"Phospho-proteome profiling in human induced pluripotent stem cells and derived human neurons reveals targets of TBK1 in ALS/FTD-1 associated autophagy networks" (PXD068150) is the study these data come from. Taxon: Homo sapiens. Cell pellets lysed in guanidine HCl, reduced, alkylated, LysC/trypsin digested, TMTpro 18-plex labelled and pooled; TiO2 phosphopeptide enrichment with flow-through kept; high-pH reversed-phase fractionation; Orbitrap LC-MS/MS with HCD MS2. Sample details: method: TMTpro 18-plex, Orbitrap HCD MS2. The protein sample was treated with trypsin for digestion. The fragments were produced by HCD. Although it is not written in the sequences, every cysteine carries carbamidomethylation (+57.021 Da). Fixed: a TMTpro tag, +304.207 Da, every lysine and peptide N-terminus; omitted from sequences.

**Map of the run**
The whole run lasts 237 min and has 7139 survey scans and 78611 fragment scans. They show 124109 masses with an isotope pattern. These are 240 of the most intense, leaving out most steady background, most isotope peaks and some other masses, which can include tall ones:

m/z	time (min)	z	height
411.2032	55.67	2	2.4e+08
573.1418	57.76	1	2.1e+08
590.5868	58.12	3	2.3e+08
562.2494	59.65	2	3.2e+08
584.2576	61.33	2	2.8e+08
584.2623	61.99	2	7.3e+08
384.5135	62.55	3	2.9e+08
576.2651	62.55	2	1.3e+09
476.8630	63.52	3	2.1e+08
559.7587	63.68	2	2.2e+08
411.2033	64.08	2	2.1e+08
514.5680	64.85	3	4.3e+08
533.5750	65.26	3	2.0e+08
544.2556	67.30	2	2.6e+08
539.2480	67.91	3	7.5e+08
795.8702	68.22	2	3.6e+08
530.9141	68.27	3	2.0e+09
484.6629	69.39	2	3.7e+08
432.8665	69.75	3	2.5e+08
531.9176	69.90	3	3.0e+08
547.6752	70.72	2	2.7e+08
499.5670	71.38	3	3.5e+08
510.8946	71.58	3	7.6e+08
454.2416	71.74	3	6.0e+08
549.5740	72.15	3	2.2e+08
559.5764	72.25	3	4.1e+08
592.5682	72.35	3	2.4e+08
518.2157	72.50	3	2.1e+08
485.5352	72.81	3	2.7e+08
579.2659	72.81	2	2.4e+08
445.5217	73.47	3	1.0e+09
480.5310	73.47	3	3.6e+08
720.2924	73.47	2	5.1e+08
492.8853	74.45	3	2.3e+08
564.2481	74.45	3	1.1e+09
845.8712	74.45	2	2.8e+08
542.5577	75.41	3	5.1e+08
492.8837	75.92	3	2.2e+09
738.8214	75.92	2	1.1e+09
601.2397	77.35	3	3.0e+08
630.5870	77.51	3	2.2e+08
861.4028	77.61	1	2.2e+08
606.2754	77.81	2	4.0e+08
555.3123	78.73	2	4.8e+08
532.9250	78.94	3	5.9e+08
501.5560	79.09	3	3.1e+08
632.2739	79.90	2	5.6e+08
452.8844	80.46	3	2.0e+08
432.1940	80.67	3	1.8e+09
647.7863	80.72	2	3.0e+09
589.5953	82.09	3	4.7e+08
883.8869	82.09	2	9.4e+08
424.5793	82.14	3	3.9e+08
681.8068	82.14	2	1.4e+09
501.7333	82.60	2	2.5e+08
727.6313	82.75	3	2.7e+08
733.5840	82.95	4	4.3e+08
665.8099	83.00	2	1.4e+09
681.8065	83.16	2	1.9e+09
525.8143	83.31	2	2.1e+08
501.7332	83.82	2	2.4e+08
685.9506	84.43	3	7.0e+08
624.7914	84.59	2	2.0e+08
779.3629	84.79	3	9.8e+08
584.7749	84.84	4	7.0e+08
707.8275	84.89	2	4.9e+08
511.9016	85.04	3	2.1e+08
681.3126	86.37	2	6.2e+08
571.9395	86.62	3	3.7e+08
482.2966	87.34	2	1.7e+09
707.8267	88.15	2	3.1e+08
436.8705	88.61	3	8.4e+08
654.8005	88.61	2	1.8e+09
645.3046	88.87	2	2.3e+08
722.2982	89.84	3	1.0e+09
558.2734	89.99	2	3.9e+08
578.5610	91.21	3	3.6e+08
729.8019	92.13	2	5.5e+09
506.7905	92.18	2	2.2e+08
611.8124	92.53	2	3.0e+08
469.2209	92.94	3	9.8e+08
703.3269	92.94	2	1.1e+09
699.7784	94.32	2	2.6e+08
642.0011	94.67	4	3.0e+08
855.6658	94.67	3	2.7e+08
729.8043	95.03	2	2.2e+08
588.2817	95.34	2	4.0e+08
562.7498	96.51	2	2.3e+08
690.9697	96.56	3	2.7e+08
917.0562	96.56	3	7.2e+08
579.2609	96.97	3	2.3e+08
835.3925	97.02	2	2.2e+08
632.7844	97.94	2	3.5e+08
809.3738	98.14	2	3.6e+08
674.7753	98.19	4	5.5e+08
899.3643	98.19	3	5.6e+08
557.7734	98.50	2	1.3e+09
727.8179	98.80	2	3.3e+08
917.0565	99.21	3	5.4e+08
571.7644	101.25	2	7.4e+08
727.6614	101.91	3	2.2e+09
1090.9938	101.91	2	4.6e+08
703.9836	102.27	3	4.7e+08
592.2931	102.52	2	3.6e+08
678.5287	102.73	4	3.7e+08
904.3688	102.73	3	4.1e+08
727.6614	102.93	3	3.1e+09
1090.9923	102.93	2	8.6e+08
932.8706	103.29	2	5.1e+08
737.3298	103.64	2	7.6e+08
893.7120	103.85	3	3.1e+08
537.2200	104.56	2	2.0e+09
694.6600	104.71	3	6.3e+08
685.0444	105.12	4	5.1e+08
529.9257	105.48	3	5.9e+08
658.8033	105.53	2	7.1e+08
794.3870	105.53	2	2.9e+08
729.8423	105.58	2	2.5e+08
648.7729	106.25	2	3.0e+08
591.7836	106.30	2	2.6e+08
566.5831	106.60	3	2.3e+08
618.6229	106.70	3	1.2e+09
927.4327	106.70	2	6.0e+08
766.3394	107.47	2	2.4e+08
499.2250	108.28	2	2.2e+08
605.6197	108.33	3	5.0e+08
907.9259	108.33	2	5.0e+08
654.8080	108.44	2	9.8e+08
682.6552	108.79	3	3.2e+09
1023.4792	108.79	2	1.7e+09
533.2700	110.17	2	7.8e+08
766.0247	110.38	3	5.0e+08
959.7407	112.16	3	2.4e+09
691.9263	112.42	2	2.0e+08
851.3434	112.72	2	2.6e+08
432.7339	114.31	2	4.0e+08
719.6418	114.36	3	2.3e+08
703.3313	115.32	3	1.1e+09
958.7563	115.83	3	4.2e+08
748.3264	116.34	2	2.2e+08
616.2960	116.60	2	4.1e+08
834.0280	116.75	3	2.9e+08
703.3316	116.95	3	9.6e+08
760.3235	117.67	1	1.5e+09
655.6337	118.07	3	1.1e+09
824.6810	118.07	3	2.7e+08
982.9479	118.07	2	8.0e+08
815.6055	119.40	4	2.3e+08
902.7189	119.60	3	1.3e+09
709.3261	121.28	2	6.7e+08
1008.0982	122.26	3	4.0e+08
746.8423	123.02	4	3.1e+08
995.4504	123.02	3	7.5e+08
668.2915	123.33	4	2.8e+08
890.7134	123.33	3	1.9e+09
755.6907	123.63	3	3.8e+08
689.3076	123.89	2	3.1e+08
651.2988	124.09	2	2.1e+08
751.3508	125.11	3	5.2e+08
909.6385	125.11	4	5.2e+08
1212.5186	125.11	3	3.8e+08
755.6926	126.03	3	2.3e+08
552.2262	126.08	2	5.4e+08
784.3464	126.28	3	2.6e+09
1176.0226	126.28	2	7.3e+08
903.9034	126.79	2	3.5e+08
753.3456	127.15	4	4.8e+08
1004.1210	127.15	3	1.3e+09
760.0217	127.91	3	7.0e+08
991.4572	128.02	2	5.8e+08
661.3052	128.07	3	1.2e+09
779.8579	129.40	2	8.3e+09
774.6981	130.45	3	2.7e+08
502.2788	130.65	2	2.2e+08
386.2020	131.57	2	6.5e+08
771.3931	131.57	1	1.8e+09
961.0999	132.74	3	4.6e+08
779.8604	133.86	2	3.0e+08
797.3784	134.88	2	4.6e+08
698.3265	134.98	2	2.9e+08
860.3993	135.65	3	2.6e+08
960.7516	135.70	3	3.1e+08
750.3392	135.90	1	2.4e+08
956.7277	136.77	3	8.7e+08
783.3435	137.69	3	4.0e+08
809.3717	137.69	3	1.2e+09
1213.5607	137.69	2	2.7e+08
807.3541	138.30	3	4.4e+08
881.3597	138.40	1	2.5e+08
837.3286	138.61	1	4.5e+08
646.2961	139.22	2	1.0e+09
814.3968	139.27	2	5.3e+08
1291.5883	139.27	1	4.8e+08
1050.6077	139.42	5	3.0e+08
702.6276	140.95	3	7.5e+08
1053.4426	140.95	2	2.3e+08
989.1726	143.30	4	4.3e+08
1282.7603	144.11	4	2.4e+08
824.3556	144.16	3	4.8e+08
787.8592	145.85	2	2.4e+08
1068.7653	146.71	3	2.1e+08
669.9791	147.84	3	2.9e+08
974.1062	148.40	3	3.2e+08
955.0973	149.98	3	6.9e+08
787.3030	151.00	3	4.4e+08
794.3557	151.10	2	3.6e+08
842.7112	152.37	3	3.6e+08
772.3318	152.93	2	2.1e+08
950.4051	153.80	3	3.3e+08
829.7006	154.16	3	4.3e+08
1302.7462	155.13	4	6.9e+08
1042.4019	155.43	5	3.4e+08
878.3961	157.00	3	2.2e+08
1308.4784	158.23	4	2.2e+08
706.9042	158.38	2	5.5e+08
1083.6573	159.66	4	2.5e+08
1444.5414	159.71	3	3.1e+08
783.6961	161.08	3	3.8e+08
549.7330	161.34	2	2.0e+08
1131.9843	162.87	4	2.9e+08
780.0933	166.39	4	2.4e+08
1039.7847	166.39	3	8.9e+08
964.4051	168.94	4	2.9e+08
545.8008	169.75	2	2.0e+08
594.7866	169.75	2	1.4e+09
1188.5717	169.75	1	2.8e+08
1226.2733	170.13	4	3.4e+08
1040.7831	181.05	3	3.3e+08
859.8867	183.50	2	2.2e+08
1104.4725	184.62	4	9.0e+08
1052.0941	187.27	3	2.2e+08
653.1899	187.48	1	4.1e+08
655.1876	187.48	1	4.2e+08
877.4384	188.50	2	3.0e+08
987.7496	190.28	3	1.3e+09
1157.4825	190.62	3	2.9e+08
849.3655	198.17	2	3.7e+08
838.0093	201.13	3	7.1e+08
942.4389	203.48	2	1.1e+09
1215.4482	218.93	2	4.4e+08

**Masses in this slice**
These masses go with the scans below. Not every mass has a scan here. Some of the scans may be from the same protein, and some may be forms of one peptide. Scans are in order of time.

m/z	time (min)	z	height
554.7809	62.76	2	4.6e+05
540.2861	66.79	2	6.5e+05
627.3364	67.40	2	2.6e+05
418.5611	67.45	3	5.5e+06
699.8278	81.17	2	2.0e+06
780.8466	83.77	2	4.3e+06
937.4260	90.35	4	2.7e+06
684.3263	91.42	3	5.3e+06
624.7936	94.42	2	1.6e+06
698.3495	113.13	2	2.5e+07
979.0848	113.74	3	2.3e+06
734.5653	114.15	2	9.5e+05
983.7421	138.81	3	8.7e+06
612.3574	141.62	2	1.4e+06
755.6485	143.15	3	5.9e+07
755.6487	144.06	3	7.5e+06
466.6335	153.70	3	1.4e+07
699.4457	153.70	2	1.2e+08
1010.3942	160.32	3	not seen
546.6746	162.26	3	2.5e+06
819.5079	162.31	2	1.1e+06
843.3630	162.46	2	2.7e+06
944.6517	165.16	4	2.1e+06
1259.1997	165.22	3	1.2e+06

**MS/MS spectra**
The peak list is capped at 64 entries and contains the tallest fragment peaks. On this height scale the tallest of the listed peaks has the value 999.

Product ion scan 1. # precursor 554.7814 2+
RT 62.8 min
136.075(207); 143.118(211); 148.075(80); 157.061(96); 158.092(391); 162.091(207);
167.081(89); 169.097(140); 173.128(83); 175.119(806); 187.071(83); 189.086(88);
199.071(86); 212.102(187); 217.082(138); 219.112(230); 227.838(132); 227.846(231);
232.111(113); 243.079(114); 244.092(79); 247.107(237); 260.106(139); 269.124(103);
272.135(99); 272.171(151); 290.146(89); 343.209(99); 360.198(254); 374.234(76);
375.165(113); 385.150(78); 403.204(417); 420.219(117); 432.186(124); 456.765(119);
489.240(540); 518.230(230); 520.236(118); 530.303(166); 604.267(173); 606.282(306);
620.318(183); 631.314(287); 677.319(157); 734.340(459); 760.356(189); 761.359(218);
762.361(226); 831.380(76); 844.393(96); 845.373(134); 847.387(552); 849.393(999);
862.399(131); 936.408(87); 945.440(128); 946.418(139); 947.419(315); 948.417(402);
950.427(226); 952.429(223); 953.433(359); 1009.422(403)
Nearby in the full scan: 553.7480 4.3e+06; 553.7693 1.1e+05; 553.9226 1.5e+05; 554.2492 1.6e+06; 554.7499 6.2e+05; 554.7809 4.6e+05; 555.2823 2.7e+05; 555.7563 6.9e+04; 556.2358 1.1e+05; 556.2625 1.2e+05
Candidate: AEDEGGAR, probability 0.65; alternatively something else, probability 0.35
Fragment assignments:
- y1 +R, 175.119
- y4 +GGA, 360.198
- y5 +E, 489.240
- y6 +D, 604.267
- b3 +AED, 620.318
- y1-NH3, 158.092

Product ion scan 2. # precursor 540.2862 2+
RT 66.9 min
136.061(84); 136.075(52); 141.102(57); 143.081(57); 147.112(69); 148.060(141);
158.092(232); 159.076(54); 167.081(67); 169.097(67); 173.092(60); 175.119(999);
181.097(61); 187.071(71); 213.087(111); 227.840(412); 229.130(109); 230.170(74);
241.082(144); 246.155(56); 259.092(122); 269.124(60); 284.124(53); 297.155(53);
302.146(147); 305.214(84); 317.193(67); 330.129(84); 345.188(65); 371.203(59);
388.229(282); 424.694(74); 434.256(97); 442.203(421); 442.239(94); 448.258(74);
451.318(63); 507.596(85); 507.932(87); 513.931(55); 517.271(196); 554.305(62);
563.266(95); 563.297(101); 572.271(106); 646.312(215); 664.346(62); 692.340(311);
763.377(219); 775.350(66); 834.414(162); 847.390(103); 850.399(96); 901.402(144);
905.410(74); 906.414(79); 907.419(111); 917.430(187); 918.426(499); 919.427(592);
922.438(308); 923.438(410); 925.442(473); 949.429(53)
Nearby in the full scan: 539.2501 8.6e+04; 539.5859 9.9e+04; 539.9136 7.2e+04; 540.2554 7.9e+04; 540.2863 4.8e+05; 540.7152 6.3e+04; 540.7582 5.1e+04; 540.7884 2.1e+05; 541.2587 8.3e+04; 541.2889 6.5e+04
Candidate: EEEAAAR, probability 0.99
Fragment assignments:
- y1 +R, 175.119
- y2 +A, 246.155
- y3 +A, 317.193
- y4 +A, 388.229
- y5 +E, 517.271
- y6 +E, 646.312
- b1 +E, 434.256
- b2 +E, 563.297
- b3 +E, 692.340
- b4 +A, 763.377
- b5 +A, 834.414
- y1-NH3, 158.092
- y2-NH3, 229.130
- y4-NH3, 371.203
- a3, 664.346
- internal EEA, 330.129
- whole tag, 305.214

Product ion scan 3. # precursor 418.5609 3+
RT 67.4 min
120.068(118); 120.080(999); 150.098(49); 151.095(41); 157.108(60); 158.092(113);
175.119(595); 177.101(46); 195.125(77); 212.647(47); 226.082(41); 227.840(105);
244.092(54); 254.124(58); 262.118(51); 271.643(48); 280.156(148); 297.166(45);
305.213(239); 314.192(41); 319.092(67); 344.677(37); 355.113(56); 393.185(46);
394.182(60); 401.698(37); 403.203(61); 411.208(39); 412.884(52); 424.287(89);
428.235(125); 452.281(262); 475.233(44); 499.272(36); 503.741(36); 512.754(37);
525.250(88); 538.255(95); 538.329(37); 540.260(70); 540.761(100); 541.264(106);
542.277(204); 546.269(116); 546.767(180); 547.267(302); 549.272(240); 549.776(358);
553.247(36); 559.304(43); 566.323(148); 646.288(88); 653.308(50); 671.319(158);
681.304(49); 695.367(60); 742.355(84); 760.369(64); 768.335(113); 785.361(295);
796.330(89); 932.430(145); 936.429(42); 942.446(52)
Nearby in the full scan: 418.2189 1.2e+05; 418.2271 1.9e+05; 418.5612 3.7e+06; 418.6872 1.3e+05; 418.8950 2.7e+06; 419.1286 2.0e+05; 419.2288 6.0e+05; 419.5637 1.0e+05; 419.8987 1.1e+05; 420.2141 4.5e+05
Candidate: FNENNRR, probability 0.98
Fragment assignments:
- y1 +R, 175.119
- y4 +NNR, 559.304
- y4++, 280.156
- y5++ +E, 344.677
- y6++ +N, 401.698
- b1 +F, 452.281
- b2 +N, 566.323
- b3 +E, 695.367
- y1-H2O, 157.108
- y1-NH3, 158.092
- y2-NH3, 314.192
- y3-NH3, 428.235
- y4-NH3, 542.277
- y4-NH3++, 271.643
- y5-NH3, 671.319
- y6-NH3, 785.361
- y6-NH3++, 393.185
- a1, 424.287
- a2, 538.329
- precursor-NH3+++, 412.884
- internal NE-H2O, 226.082
- internal NE, 244.092
- Imm-F, 120.080
- whole tag, 305.213

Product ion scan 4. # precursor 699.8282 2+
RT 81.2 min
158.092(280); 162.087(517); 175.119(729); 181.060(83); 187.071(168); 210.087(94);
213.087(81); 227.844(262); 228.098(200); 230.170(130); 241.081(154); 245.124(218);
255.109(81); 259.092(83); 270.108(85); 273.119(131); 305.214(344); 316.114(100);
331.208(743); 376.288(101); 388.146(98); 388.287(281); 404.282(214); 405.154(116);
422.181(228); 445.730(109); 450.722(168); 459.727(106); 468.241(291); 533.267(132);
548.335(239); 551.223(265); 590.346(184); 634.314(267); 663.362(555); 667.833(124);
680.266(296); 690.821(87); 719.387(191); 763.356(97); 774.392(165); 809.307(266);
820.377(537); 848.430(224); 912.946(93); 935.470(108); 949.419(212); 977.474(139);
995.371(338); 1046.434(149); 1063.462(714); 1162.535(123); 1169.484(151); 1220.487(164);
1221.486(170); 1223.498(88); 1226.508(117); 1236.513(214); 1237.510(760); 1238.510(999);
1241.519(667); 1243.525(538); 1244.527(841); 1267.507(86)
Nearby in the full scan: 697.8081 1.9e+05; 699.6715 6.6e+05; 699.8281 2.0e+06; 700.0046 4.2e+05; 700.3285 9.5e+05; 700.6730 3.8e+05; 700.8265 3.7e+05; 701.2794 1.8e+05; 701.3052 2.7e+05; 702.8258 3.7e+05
Candidate: VGEEEECSR, probability 0.99
Fragment assignments:
- y1 +R, 175.119
- y3 +CS, 422.181
- y4 +E, 551.223
- y5 +E, 680.266
- y6 +E, 809.307
- y6++, 405.154
- y8 +GE, 995.371
- b1 +V, 404.282
- b3 +GE, 590.346
- b4 +E, 719.387
- b5 +E, 848.430
- b6 +E, 977.474
- y1-NH3, 158.092
- y2-NH3, 245.124
- a1, 376.288
- precursor-H2O++, 690.821
- internal GEE, 316.114
- whole tag, 305.214

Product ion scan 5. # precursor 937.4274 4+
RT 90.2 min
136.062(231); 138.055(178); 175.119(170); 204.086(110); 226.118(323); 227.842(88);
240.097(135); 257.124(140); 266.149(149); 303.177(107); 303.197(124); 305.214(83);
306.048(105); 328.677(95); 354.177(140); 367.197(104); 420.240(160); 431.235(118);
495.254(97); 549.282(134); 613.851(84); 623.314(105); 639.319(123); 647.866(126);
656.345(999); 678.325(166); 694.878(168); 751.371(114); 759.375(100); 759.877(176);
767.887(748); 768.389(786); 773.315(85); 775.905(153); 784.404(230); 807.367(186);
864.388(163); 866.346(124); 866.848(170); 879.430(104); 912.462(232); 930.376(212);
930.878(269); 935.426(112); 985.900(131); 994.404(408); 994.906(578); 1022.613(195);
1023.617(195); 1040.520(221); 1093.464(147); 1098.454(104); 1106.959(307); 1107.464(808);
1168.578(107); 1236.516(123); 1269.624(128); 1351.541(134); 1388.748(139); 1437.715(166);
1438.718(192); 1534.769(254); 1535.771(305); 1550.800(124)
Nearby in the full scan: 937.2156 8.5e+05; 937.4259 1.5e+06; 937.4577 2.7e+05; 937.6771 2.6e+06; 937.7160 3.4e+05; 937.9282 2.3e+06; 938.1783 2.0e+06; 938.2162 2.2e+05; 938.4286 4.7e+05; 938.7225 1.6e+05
Candidate: none found

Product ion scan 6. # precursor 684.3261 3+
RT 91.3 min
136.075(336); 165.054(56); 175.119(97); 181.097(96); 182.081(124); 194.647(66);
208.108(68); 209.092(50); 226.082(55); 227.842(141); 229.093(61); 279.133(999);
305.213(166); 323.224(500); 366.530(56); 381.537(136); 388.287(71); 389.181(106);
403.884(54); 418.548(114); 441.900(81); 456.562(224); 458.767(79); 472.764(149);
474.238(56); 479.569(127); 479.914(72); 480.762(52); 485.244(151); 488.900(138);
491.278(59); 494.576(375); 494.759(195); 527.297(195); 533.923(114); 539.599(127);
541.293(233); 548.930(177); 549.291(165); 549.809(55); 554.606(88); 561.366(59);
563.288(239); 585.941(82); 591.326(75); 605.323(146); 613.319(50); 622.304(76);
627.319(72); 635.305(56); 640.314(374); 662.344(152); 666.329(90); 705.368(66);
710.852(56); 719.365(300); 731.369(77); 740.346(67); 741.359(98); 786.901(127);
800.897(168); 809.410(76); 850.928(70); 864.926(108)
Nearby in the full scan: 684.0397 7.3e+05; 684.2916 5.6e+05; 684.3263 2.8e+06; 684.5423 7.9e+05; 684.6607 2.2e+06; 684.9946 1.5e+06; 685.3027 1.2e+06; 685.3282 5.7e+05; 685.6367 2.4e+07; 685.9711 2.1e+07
Candidate: none found

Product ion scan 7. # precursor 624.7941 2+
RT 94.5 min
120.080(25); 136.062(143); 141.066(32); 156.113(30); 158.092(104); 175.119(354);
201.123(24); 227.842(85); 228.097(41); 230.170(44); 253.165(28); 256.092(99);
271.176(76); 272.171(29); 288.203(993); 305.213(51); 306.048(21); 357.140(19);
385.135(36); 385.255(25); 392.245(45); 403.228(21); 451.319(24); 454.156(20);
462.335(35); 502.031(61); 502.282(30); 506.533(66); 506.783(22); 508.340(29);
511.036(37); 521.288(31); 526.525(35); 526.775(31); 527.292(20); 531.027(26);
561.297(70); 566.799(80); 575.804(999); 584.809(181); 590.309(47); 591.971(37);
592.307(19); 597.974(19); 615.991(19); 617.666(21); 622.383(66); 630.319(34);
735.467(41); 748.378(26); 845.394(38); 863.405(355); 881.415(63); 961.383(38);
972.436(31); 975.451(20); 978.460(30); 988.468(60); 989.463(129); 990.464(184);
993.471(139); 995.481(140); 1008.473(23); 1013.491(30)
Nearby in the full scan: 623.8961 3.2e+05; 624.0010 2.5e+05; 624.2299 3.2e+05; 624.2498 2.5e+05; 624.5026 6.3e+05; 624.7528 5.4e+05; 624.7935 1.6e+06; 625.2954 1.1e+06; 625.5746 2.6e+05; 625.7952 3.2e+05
Candidate: SES[Phospho]GTDLR, probability 0.65; alternatively something else, probability 0.35
Fragment assignments:
- y1 +R, 175.119
- y2 +L, 288.203
- y3 +D, 403.228
- y5 +GT, 561.297
- b1 +S, 392.245
- b2 +E, 521.288
- b6, 961.383
- y1-NH3, 158.092
- y2-NH3, 271.176
- y6-H3PO4, 630.319
- b3-H3PO4, 590.309
- b5-H3PO4, 748.378
- b6-H3PO4, 863.405
- precursor-H3PO4++, 575.804
- whole tag, 305.213

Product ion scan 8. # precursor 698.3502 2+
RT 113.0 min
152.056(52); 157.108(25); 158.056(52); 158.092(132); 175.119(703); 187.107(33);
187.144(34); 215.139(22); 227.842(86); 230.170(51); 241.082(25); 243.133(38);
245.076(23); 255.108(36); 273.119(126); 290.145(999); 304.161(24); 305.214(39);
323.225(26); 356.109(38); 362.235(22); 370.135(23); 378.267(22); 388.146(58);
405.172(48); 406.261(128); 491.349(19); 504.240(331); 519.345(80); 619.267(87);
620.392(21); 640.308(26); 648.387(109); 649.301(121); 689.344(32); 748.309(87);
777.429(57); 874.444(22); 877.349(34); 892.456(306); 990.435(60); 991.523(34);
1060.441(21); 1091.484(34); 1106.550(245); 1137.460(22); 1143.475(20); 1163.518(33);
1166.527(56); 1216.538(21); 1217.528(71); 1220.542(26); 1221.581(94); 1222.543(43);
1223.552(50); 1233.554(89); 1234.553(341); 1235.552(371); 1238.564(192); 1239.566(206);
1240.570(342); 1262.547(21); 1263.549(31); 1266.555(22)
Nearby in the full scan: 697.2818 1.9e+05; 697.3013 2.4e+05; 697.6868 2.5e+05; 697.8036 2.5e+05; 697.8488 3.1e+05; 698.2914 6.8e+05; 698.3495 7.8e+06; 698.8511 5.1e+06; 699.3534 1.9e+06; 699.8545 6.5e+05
Candidate: TLEEDVDDR, probability 0.99
Fragment assignments:
- y1 +R, 175.119
- y2 +D, 290.145
- y3 +D, 405.172
- y4 +V, 504.240
- y5 +D, 619.267
- y6 +E, 748.309
- y7 +E, 877.349
- y8 +L, 990.435
- b1 +T, 406.261
- b2 +L, 519.345
- b3 +E, 648.387
- b4 +E, 777.429
- b5 +D, 892.456
- b6 +V, 991.523
- b7 +D, 1106.550
- b8 +D, 1221.581
- y1-H2O, 157.108
- y1-NH3, 158.092
- y2-NH3, 273.119
- y3-NH3, 388.146
- b5-H2O, 874.444
- a1, 378.267
- a2, 491.349
- a3, 620.392
- precursor-H2O++, 689.344
- internal LE-CO, 215.139
- internal LE, 243.133
- internal ED, 245.076
- whole tag, 305.214

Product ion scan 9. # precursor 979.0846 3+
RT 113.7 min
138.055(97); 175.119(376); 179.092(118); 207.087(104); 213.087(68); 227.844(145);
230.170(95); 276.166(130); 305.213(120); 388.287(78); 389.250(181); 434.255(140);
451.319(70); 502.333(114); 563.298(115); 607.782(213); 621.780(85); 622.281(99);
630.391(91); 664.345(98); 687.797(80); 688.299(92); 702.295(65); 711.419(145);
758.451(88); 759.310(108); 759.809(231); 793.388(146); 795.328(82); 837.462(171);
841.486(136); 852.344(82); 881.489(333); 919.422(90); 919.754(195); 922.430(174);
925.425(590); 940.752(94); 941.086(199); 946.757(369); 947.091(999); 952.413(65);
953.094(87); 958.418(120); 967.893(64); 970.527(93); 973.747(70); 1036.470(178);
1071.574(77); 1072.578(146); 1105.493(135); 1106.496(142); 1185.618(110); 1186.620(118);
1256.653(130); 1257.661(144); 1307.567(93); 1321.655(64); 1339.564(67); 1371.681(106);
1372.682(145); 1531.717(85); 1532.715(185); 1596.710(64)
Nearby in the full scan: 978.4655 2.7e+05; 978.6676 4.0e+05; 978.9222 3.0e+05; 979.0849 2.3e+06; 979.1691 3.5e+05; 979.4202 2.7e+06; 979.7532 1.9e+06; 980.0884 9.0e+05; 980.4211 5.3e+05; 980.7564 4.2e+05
Candidate: EETEENS[Phospho]HCDANTEM[Oxidation]QQILTR, probability 0.98
Fragment assignments:
- y1 +R, 175.119
- y2 +T, 276.166
- y3 +L, 389.250
- y4 +I, 502.333
- y5 +Q, 630.391
- y6 +Q, 758.451
- b1 +E, 434.255
- b2 +E, 563.298
- b3 +T, 664.345
- b4 +E, 793.388
- b5 +E, 922.430
- b6 +N, 1036.470
- y7-CH4SO, 841.486
- y8-CH4SO, 970.527
- y9-CH4SO, 1071.574
- y10-CH4SO, 1185.618
- y11-CH4SO, 1256.653
- y12-CH4SO, 1371.681
- y13-CH4SO, 1531.717
- y16-H3PO4++, 958.418
- b7-H3PO4, 1105.493
- b8-H3PO4++, 621.780
- b10-H3PO4++, 759.310
- whole tag, 305.213
- b8-H3PO4++ M+1, 622.281
- b7-H3PO4 M+1, 1106.496
- y10-CH4SO M+1, 1186.620
- y11-CH4SO M+1, 1257.661
- y12-CH4SO M+1, 1372.682

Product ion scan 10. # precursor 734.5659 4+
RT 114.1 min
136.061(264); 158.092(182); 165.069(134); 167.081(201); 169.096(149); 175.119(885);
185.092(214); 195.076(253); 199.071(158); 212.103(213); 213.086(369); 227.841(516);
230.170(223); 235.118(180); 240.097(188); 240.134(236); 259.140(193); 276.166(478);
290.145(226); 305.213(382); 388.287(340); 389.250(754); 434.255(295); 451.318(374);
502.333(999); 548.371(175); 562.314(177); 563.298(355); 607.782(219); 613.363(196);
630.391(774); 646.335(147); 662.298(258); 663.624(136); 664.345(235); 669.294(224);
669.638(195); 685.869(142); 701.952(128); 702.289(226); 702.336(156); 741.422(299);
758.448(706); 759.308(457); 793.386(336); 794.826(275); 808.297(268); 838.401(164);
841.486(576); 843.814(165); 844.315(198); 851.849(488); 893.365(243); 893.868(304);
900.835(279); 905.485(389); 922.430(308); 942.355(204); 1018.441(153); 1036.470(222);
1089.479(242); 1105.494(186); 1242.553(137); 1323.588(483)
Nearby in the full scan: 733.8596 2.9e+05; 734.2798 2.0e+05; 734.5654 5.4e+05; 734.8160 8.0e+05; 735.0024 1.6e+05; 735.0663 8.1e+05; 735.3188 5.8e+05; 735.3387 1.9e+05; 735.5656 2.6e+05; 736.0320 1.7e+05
Same neutral mass as scan 9, at another charge and at about the same time. Recurring here: scan 9's b5, b6, y1, y2, y3, y4, y5 and y6.
Candidate: EETEENS[Phospho]HCDANTEM[Oxidation]QQILTR, probability 0.99
Fragment assignments:
- y1 +R, 175.119
- y2 +T, 276.166
- y3 +L, 389.250
- y4 +I, 502.333
- y5 +Q, 630.391
- y6 +Q, 758.448
- y7 +M[Oxidation], 905.485
- b1 +E, 434.255
- b2 +E, 563.298
- b3 +T, 664.345
- b4 +E, 793.386
- b5 +E, 922.430
- b6 +N, 1036.470
- b10++, 808.297
- b11++ +A, 843.814
- b12++ +N, 900.835
- y1-NH3, 158.092
- y2-NH3, 259.140
- y5-NH3, 613.363
- y6-NH3, 741.422
- y7-CH4SO, 841.486
- b3-H2O, 646.335
- b7-H3PO4, 1105.494
- b8-H3PO4, 1242.553
- b10-H3PO4++, 759.308
- b11-H3PO4++, 794.826
- b12-H3PO4++, 851.849
- b13-H2O++, 942.355
- whole tag, 305.213
- b11++ M+1, 844.315

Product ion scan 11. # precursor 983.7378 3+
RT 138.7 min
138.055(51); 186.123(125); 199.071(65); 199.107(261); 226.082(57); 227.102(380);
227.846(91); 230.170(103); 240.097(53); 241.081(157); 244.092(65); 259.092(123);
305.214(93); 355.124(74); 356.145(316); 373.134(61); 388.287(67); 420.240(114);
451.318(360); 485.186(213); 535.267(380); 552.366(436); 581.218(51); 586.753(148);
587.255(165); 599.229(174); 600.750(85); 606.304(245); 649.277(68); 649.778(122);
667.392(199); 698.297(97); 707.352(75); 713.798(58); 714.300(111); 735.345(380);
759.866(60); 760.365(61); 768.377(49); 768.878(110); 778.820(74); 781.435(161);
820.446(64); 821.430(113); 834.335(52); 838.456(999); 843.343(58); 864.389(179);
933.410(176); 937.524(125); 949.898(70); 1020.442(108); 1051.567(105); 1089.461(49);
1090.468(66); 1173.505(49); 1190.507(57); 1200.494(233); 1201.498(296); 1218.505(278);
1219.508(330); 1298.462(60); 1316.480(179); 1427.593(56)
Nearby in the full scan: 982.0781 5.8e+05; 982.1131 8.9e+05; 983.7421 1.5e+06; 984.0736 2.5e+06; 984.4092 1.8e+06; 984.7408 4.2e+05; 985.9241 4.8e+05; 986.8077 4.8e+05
Candidate: DDAEES[Phospho]SS[Phospho]EPEEENVGNDTK, probability 0.65; alternatively DDAEESS[Phospho]S[Phospho]EPEEENVGNDTK, probability 0.25; alternatively DDAEES[Phospho]S[Phospho]SEPEEENVGNDTK, probability 0.05
The site of the modification is ambiguous.
Fragment assignments for the leading candidate:
- y1 +K, 451.318
- y2 +T, 552.366
- y3 +D, 667.392
- y4 +N, 781.435
- y5 +G, 838.456
- y6 +V, 937.524
- y7 +N, 1051.567
- y11++, 768.377
- b1 +D, 420.240
- b2 +D, 535.267
- b3 +A, 606.304
- b4 +E, 735.345
- b5 +E, 864.389
- y5-H2O, 820.446
- y5-NH3, 821.430
- y11-NH3++, 759.866
- b6-H3PO4, 933.410
- b7-H3PO4, 1020.442
- b9-H3PO4, 1316.480
- a4, 707.352
- internal EP-CO, 199.107
- internal EN-H2O, 226.082
- internal EP, 227.102
- internal EE-H2O, 241.081
- internal EN, 244.092
- internal EE, 259.092
- internal EEN-H2O, 355.124
- internal EPE, 356.145
- internal EEN, 373.134
- internal EPEE, 485.186
- internal PEEEN, 599.229
- internal PEEENV, 698.297
- whole tag, 305.214
- y11-NH3++ M+1, 760.365

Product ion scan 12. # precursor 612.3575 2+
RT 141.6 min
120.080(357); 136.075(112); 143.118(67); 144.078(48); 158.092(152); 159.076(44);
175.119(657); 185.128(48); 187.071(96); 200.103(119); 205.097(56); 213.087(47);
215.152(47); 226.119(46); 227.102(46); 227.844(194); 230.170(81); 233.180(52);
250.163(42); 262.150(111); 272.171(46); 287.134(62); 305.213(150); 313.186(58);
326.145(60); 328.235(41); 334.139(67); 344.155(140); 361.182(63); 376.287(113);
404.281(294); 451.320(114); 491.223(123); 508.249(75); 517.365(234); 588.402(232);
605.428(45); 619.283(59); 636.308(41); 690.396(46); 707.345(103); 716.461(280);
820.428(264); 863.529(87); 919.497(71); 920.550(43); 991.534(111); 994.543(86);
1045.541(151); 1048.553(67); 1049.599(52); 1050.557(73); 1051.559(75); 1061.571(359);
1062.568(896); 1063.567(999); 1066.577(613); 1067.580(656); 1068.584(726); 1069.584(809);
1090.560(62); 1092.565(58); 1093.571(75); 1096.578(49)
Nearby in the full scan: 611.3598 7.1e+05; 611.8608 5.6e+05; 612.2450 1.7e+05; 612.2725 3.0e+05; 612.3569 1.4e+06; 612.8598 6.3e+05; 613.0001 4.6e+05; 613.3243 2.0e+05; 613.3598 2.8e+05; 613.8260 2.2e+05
Candidate: VLAQFGER, probability 0.99
Fragment assignments:
- y1 +R, 175.119
- y3 +GE, 361.182
- y4 +F, 508.249
- y5 +Q, 636.308
- y6 +A, 707.345
- y7 +L, 820.428
- b1 +V, 404.281
- b2 +L, 517.365
- b3 +A, 588.402
- b4 +Q, 716.461
- b5 +F, 863.529
- b6 +G, 920.550
- b7 +E, 1049.599
- y1-NH3, 158.092
- y2-NH3, 287.134
- y3-NH3, 344.155
- y4-NH3, 491.223
- y5-NH3, 619.283
- a1, 376.287
- internal LAQ, 313.186
- internal FGE, 334.139
- Imm-F, 120.080
- whole tag, 305.213

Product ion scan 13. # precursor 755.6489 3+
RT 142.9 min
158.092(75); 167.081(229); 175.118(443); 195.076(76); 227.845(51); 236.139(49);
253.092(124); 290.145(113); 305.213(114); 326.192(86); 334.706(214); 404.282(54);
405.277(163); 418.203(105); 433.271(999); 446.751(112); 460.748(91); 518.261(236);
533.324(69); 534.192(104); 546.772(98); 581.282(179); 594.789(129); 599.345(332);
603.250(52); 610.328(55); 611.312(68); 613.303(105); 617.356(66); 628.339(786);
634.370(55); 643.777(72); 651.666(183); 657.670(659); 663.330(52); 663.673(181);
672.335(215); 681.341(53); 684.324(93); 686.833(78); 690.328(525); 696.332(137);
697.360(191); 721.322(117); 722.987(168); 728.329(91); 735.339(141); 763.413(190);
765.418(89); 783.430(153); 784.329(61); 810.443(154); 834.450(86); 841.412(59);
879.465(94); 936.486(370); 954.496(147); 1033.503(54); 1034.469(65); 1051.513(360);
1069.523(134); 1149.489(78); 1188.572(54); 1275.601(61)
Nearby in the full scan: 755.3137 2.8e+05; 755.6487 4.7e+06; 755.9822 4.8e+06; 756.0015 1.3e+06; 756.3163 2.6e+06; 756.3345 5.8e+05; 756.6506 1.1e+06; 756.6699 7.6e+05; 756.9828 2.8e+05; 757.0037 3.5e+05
Candidate: QPSPS[Phospho]HDGS[Phospho]LS[Phospho]PLQDR, probability 0.80; alternatively QPS[Phospho]PSHDGS[Phospho]LS[Phospho]PLQDR, probability 0.20
The site of the modification is ambiguous.
Fragment assignments for the leading candidate:
- y1 +R, 175.118
- y2 +D, 290.145
- y3 +Q, 418.203
- y5 +PL, 628.339
- b1 +Q, 433.271
- b3 +PS, 617.356
- y1-NH3, 158.092
- y5-H2O, 610.328
- y5-NH3, 611.312
- y6-H3PO4, 697.360
- y7-H3PO4, 810.443
- y9-H3PO4, 1034.469
- y10-H3PO4, 1149.489
- y11-H3PO4++, 643.777
- b3-H2O, 599.345
- b5-H3PO4, 783.430
- b6-H3PO4++, 460.748
- b7-H3PO4++, 518.261
- b8-H3PO4++, 546.772
- a1, 405.277
- precursor-H3PO4+++, 722.987
- internal HD, 253.092
- whole tag, 305.213

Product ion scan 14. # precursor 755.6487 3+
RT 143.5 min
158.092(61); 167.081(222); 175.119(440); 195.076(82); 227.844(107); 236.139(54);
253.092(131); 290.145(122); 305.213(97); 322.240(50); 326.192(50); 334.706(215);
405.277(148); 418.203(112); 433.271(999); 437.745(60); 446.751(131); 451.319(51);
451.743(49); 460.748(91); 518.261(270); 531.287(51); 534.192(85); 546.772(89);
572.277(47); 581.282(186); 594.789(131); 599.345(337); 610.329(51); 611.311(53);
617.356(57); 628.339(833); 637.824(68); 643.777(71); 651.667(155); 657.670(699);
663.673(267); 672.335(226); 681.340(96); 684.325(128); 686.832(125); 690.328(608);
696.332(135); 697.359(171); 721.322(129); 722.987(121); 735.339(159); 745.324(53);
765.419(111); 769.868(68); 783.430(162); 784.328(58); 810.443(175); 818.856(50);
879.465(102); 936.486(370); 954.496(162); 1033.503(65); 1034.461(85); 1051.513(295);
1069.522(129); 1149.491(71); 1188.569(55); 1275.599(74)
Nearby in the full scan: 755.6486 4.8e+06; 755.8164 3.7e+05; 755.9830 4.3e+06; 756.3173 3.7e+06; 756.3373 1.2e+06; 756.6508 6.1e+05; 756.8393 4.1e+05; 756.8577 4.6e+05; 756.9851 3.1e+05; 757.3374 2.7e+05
Candidate: QPSPS[Phospho]HDGS[Phospho]LS[Phospho]PLQDR, probability 0.80; alternatively QPS[Phospho]PSHDGS[Phospho]LS[Phospho]PLQDR, probability 0.15
The site of the modification is ambiguous.
Fragment assignments for the leading candidate:
- y1 +R, 175.119
- y2 +D, 290.145
- y3 +Q, 418.203
- y4 +L, 531.287
- y5 +P, 628.339
- b1 +Q, 433.271
- b3 +PS, 617.356
- y1-NH3, 158.092
- y5-H2O, 610.329
- y5-NH3, 611.311
- y6-H3PO4, 697.359
- y7-H3PO4, 810.443
- y9-H3PO4, 1034.461
- y10-H3PO4, 1149.491
- y11-H3PO4++, 643.777
- b3-H2O, 599.345
- b5-H3PO4, 783.430
- b6-H3PO4++, 460.748
- b7-H3PO4++, 518.261
- b8-H3PO4++, 546.772
- a1, 405.277
- precursor-H3PO4+++, 722.987
- internal HD, 253.092
- whole tag, 305.213

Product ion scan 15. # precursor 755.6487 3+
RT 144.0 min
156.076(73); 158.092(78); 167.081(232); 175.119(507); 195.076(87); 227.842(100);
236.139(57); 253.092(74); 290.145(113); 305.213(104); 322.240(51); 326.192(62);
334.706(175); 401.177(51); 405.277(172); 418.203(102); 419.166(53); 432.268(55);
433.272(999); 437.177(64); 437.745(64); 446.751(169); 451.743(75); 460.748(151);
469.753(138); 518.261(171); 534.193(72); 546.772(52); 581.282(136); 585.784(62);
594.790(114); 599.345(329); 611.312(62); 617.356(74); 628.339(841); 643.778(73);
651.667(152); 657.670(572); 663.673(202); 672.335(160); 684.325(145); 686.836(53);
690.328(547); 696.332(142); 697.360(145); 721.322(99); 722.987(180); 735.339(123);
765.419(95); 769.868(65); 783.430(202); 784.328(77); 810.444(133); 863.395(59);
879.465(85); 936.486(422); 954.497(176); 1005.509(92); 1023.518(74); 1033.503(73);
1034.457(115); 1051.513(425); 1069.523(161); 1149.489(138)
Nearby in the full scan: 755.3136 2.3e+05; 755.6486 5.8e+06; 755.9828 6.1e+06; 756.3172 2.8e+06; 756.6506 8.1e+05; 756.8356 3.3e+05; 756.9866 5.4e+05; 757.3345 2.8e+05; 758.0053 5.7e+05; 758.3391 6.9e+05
Candidate: QPSPS[Phospho]HDGS[Phospho]LS[Phospho]PLQDR, probability 0.60; alternatively QPS[Phospho]PSHDGS[Phospho]LS[Phospho]PLQDR, probability 0.35
The site of the modification is ambiguous.
Fragment assignments for the leading candidate:
- y1 +R, 175.119
- y2 +D, 290.145
- y3 +Q, 418.203
- y5 +PL, 628.339
- b1 +Q, 433.272
- b3 +PS, 617.356
- y1-NH3, 158.092
- y3-NH3, 401.177
- y5-NH3, 611.312
- y6-H3PO4, 697.360
- y7-H3PO4, 810.444
- y9-H3PO4, 1034.457
- y10-H3PO4, 1149.489
- y11-H3PO4++, 643.778
- b3-H2O, 599.345
- b5-H3PO4, 783.430
- b5-H2O, 863.395
- b6-H3PO4++, 460.748
- b7-H3PO4++, 518.261
- b8-H3PO4++, 546.772
- a1, 405.277
- precursor-H3PO4+++, 722.987
- internal HD, 253.092
- whole tag, 305.213

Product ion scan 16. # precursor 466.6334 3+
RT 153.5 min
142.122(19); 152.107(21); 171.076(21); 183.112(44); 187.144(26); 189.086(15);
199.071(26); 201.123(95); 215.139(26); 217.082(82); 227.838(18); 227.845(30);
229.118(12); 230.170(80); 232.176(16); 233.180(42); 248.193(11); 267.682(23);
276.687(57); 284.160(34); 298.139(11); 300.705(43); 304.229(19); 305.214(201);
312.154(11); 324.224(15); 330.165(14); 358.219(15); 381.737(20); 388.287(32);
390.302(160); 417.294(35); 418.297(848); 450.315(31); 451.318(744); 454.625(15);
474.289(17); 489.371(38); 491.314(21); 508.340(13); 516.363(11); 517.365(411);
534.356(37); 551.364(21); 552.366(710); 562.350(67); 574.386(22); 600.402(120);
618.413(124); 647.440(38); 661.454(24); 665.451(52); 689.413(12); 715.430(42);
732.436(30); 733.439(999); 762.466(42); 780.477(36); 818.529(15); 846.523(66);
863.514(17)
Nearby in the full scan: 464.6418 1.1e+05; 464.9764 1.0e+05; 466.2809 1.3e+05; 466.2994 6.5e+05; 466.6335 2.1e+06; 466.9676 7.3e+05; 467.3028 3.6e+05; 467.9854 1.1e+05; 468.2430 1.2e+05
Candidate: LVTDLTK, probability 0.99
Fragment assignments:
- y1 +K, 451.318
- y2 +T, 552.366
- y2++, 276.687
- y3 +L, 665.451
- y4 +D, 780.477
- b1 +L, 418.297
- b2 +V, 517.365
- b3 +T, 618.413
- b4 +D, 733.439
- b5 +L, 846.523
- y2-H2O, 534.356
- y2-H2O++, 267.682
- y3-H2O, 647.440
- y3-H2O++, 324.224
- y4-H2O, 762.466
- y4-H2O++, 381.737
- y5-H2O, 863.514
- b3-H2O, 600.402
- b4-H2O, 715.430
- a1, 390.302
- a2, 489.371
- a5, 818.529
- internal VT-H2O, 183.112
- internal LT-CO, 187.144
- internal TD-CO, 189.086
- internal TD-H2O, 199.071
- internal VT, 201.123
- internal LT, 215.139
- internal TD, 217.082
- internal DL, 229.118
- internal TDL-H2O, 312.154
- internal TDL, 330.165
- whole tag, 305.214

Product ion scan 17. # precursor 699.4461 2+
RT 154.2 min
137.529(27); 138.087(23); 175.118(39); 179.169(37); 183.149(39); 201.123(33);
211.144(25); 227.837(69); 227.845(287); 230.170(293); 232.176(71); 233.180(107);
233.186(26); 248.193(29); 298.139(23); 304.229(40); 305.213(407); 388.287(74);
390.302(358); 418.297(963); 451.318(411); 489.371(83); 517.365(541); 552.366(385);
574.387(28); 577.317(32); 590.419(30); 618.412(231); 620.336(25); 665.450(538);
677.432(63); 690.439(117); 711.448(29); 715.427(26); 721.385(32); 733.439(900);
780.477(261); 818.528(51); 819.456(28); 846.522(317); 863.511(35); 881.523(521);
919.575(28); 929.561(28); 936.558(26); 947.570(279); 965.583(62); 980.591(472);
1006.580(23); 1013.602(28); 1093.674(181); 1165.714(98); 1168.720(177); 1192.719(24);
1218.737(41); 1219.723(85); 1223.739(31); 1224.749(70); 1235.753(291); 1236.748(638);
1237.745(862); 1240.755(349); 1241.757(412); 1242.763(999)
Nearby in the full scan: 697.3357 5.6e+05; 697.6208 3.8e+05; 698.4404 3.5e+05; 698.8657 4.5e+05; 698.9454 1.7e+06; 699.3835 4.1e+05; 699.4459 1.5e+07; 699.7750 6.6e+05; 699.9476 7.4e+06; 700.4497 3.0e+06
Same neutral mass as scan 16, in a different charge state. The peaks in common include scan 16's b2, b3, b4, b5, y1, y2, y3 and y4.
Candidate: LVTDLTK, probability 0.99
Fragment assignments:
- y1 +K, 451.318
- y2 +T, 552.366
- y3 +L, 665.450
- y4 +D, 780.477
- y5 +T, 881.523
- y6 +V, 980.591
- b1 +L, 418.297
- b2 +V, 517.365
- b3 +T, 618.412
- b4 +D, 733.439
- b5 +L, 846.522
- b6 +T, 947.570
- y5-H2O, 863.511
- b4-H2O, 715.427
- b6-H2O, 929.561
- a1, 390.302
- a2, 489.371
- a3, 590.419
- a5, 818.528
- a6, 919.575
- precursor-H2O++, 690.439
- internal VT, 201.123
- whole tag, 305.213

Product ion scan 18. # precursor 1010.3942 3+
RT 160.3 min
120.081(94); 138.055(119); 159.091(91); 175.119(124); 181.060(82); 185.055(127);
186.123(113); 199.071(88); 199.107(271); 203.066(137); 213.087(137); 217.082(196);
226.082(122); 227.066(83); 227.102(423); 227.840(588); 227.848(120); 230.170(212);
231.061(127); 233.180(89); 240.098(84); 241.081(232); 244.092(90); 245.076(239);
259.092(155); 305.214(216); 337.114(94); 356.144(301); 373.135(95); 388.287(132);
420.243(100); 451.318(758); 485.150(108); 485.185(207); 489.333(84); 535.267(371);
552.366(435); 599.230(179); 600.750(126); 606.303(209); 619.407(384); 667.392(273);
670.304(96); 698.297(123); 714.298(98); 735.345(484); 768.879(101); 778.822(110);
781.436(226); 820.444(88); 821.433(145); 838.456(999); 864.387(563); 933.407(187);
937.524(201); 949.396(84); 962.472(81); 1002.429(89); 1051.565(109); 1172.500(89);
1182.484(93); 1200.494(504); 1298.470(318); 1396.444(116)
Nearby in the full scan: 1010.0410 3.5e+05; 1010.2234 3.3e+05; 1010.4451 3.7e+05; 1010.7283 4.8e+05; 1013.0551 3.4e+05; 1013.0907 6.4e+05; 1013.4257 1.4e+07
Candidate: DDAEES[Phospho]S[Phospho]S[Phospho]EPEEENVGNDTK, probability 0.95
Fragment assignments:
- y1 +K, 451.318
- y2 +T, 552.366
- y3 +D, 667.392
- y4 +N, 781.436
- y5 +G, 838.456
- y6 +V, 937.524
- y7 +N, 1051.565
- b1 +D, 420.243
- b2 +D, 535.267
- b3 +A, 606.303
- b4 +E, 735.345
- b5 +E, 864.387
- y5-H2O, 820.444
- y5-NH3, 821.433
- b6-H3PO4, 933.407
- b9-H3PO4, 1396.444
- internal DT-H2O, 199.071
- internal EP-CO, 199.107
- internal DT, 217.082
- internal EN-H2O, 226.082
- internal EP, 227.102
- internal EE-H2O, 241.081
- internal EN, 244.092
- internal EE, 259.092
- internal EPE, 356.144
- internal EEN, 373.135
- internal EPEE, 485.185
- internal PEEEN, 599.230
- internal PEEENV, 698.297
- whole tag, 305.214

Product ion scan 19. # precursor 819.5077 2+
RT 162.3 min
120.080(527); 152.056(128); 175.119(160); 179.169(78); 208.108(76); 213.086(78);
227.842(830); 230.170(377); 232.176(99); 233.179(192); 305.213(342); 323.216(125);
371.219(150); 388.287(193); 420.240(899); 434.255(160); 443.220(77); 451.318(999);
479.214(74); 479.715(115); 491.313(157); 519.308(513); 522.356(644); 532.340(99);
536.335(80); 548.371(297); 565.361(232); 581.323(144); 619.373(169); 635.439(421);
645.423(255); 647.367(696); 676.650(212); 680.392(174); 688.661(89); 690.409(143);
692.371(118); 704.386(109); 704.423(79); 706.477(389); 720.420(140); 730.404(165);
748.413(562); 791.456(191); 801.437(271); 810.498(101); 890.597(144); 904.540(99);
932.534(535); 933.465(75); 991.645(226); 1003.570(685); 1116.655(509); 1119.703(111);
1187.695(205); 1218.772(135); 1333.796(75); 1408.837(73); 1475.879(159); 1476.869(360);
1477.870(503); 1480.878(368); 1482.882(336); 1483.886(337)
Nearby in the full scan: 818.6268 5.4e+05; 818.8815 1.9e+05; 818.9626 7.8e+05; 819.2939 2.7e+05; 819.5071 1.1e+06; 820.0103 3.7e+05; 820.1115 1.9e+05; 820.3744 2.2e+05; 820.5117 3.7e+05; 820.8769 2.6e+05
Candidate: DVQTALALAK, probability 0.99
Fragment assignments:
- y1 +K, 451.318
- y2 +A, 522.356
- y3 +L, 635.439
- y4 +A, 706.477
- y6 +AL, 890.597
- y7 +T, 991.645
- y8 +Q, 1119.703
- y9 +V, 1218.772
- b1 +D, 420.240
- b2 +V, 519.308
- b3 +Q, 647.367
- b4 +T, 748.413
- b6 +AL, 932.534
- b7 +A, 1003.570
- b8 +L, 1116.655
- b9 +A, 1187.695
- b4-H2O, 730.404
- b5-H2O, 801.437
- a2, 491.313
- a3, 619.373
- a4, 720.420
- a6, 904.540
- precursor-H2O++, 810.498
- whole tag, 305.213

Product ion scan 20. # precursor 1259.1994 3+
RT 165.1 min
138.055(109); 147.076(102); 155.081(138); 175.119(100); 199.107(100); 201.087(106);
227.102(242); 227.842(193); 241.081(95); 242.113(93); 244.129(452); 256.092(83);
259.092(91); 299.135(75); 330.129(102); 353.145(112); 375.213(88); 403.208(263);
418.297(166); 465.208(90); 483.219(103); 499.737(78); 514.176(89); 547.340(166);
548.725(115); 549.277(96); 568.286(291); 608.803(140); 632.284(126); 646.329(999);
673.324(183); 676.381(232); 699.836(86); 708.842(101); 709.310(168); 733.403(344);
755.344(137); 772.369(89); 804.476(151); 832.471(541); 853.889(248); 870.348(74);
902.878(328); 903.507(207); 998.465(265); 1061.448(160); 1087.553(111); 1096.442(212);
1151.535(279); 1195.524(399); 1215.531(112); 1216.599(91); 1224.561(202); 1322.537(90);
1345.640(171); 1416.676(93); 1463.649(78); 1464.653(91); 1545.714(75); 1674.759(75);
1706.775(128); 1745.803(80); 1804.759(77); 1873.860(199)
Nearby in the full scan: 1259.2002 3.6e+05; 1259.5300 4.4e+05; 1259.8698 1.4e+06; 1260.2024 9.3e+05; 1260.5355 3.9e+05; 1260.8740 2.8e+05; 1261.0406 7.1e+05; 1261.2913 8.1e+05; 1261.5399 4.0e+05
Candidate: LEEGVAS[Phospho]DEEAEEAQPGSGPSPEPEGS[Phospho]PPAHPQ, probability 0.99
Fragment assignments:
- y1 +Q, 147.076
- y2 +P, 244.129
- y5 +PAH, 549.277
- y6 +P, 646.329
- y8 +GS[Phospho], 870.348
- y10 +PE, 1096.442
- y10++, 548.725
- y12 +PE, 1322.537
- y18, 1804.759
- y18++, 902.878
- b1 +L, 418.297
- b2 +E, 547.340
- b3 +E, 676.381
- b4 +G, 733.403
- b5 +V, 832.471
- b6 +A, 903.507
- y2-NH3, 227.102
- y8-H3PO4, 772.369
- y10-H3PO4, 998.465
- y10-H3PO4++, 499.737
- y12-H3PO4, 1224.561
- y18-H3PO4, 1706.775
- y18-H3PO4++, 853.889
- b8-H3PO4, 1087.553
- b9-H3PO4, 1216.599
- b10-H3PO4, 1345.640
- b11-H3PO4, 1416.676
- b12-H3PO4, 1545.714
- b13-H3PO4, 1674.759
- b14-H3PO4, 1745.803
- b15-H3PO4, 1873.860
- a5, 804.476
- internal PG, 155.081
- internal EA, 201.087
- internal EE-H2O, 241.081
- internal PGS, 242.113
- internal EE, 259.092
- internal PGSG, 299.135
- internal EEA, 330.129
- internal PPAH, 403.208
- internal PGSGPS, 483.219

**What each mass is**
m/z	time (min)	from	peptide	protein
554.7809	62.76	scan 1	AEDEGGAR (uncertain)	MYH14, if the peptide is right
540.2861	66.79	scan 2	EEEAAAR	MYH14 (or a close relative)
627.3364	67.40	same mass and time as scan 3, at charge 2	FNENNRR	LGALS3
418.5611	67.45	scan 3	FNENNRR	LGALS3
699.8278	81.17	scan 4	VGEEEECSR	MYH14
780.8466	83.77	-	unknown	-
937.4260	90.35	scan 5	unknown	-
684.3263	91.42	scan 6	unknown	-
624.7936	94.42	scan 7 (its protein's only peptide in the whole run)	SES[Phospho]GTDLR (uncertain)	NFX1, if the peptide is right (rests on one peptide)
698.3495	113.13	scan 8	TLEEDVDDR	GNL2
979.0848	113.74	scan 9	EETEENS[Phospho]HCDANTEM[Oxidation]QQILTR	GNL2
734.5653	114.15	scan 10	EETEENS[Phospho]HCDANTEM[Oxidation]QQILTR	GNL2
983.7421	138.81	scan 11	DDAEES[Phospho]SS[Phospho]EPEEENVGNDTK (site uncertain)	GNL2
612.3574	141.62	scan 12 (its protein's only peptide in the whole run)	VLAQFGER	NISCH (rests on one peptide)
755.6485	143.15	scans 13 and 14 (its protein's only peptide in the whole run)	QPSPS[Phospho]HDGS[Phospho]LS[Phospho]PLQDR (site uncertain)	PPP1R14A (rests on one peptide)
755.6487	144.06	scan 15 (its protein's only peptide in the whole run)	QPSPS[Phospho]HDGS[Phospho]LS[Phospho]PLQDR (site uncertain)	PPP1R14A (rests on one peptide)
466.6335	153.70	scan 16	LVTDLTK	ALB of Bos taurus, a contaminant
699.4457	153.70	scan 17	LVTDLTK	ALB of Bos taurus, a contaminant
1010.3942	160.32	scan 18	DDAEES[Phospho]S[Phospho]S[Phospho]EPEEENVGNDTK	GNL2
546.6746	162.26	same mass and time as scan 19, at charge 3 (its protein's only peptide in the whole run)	DVQTALALAK	HSD17B10 (rests on one peptide)
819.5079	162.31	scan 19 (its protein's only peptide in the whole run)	DVQTALALAK	HSD17B10 (rests on one peptide)
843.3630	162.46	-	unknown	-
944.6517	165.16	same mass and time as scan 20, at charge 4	LEEGVAS[Phospho]DEEAEEAQPGSGPSPEPEGS[Phospho]PPAHPQ	MYH14
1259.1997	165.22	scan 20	LEEGVAS[Phospho]DEEAEEAQPGSGPSPEPEGS[Phospho]PPAHPQ	MYH14

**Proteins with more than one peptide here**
- Scans 2, 4 and 20: 3 peptides of Myosin-14 (MYH14, Q7Z406). These scans cover residues 948-956, 1370-1376 and 1963-1995 of its 1995 residues. 1 of the peptides could also come from a close relative. Scan 1 may belong here too.
- Scans 8, 9, 10, 11 and 18: 3 peptides of Nucleolar GTP-binding protein 2 (GNL2, Q13823). These scans cover residues 508-528, 575-594 and 642-650 of its 731 residues.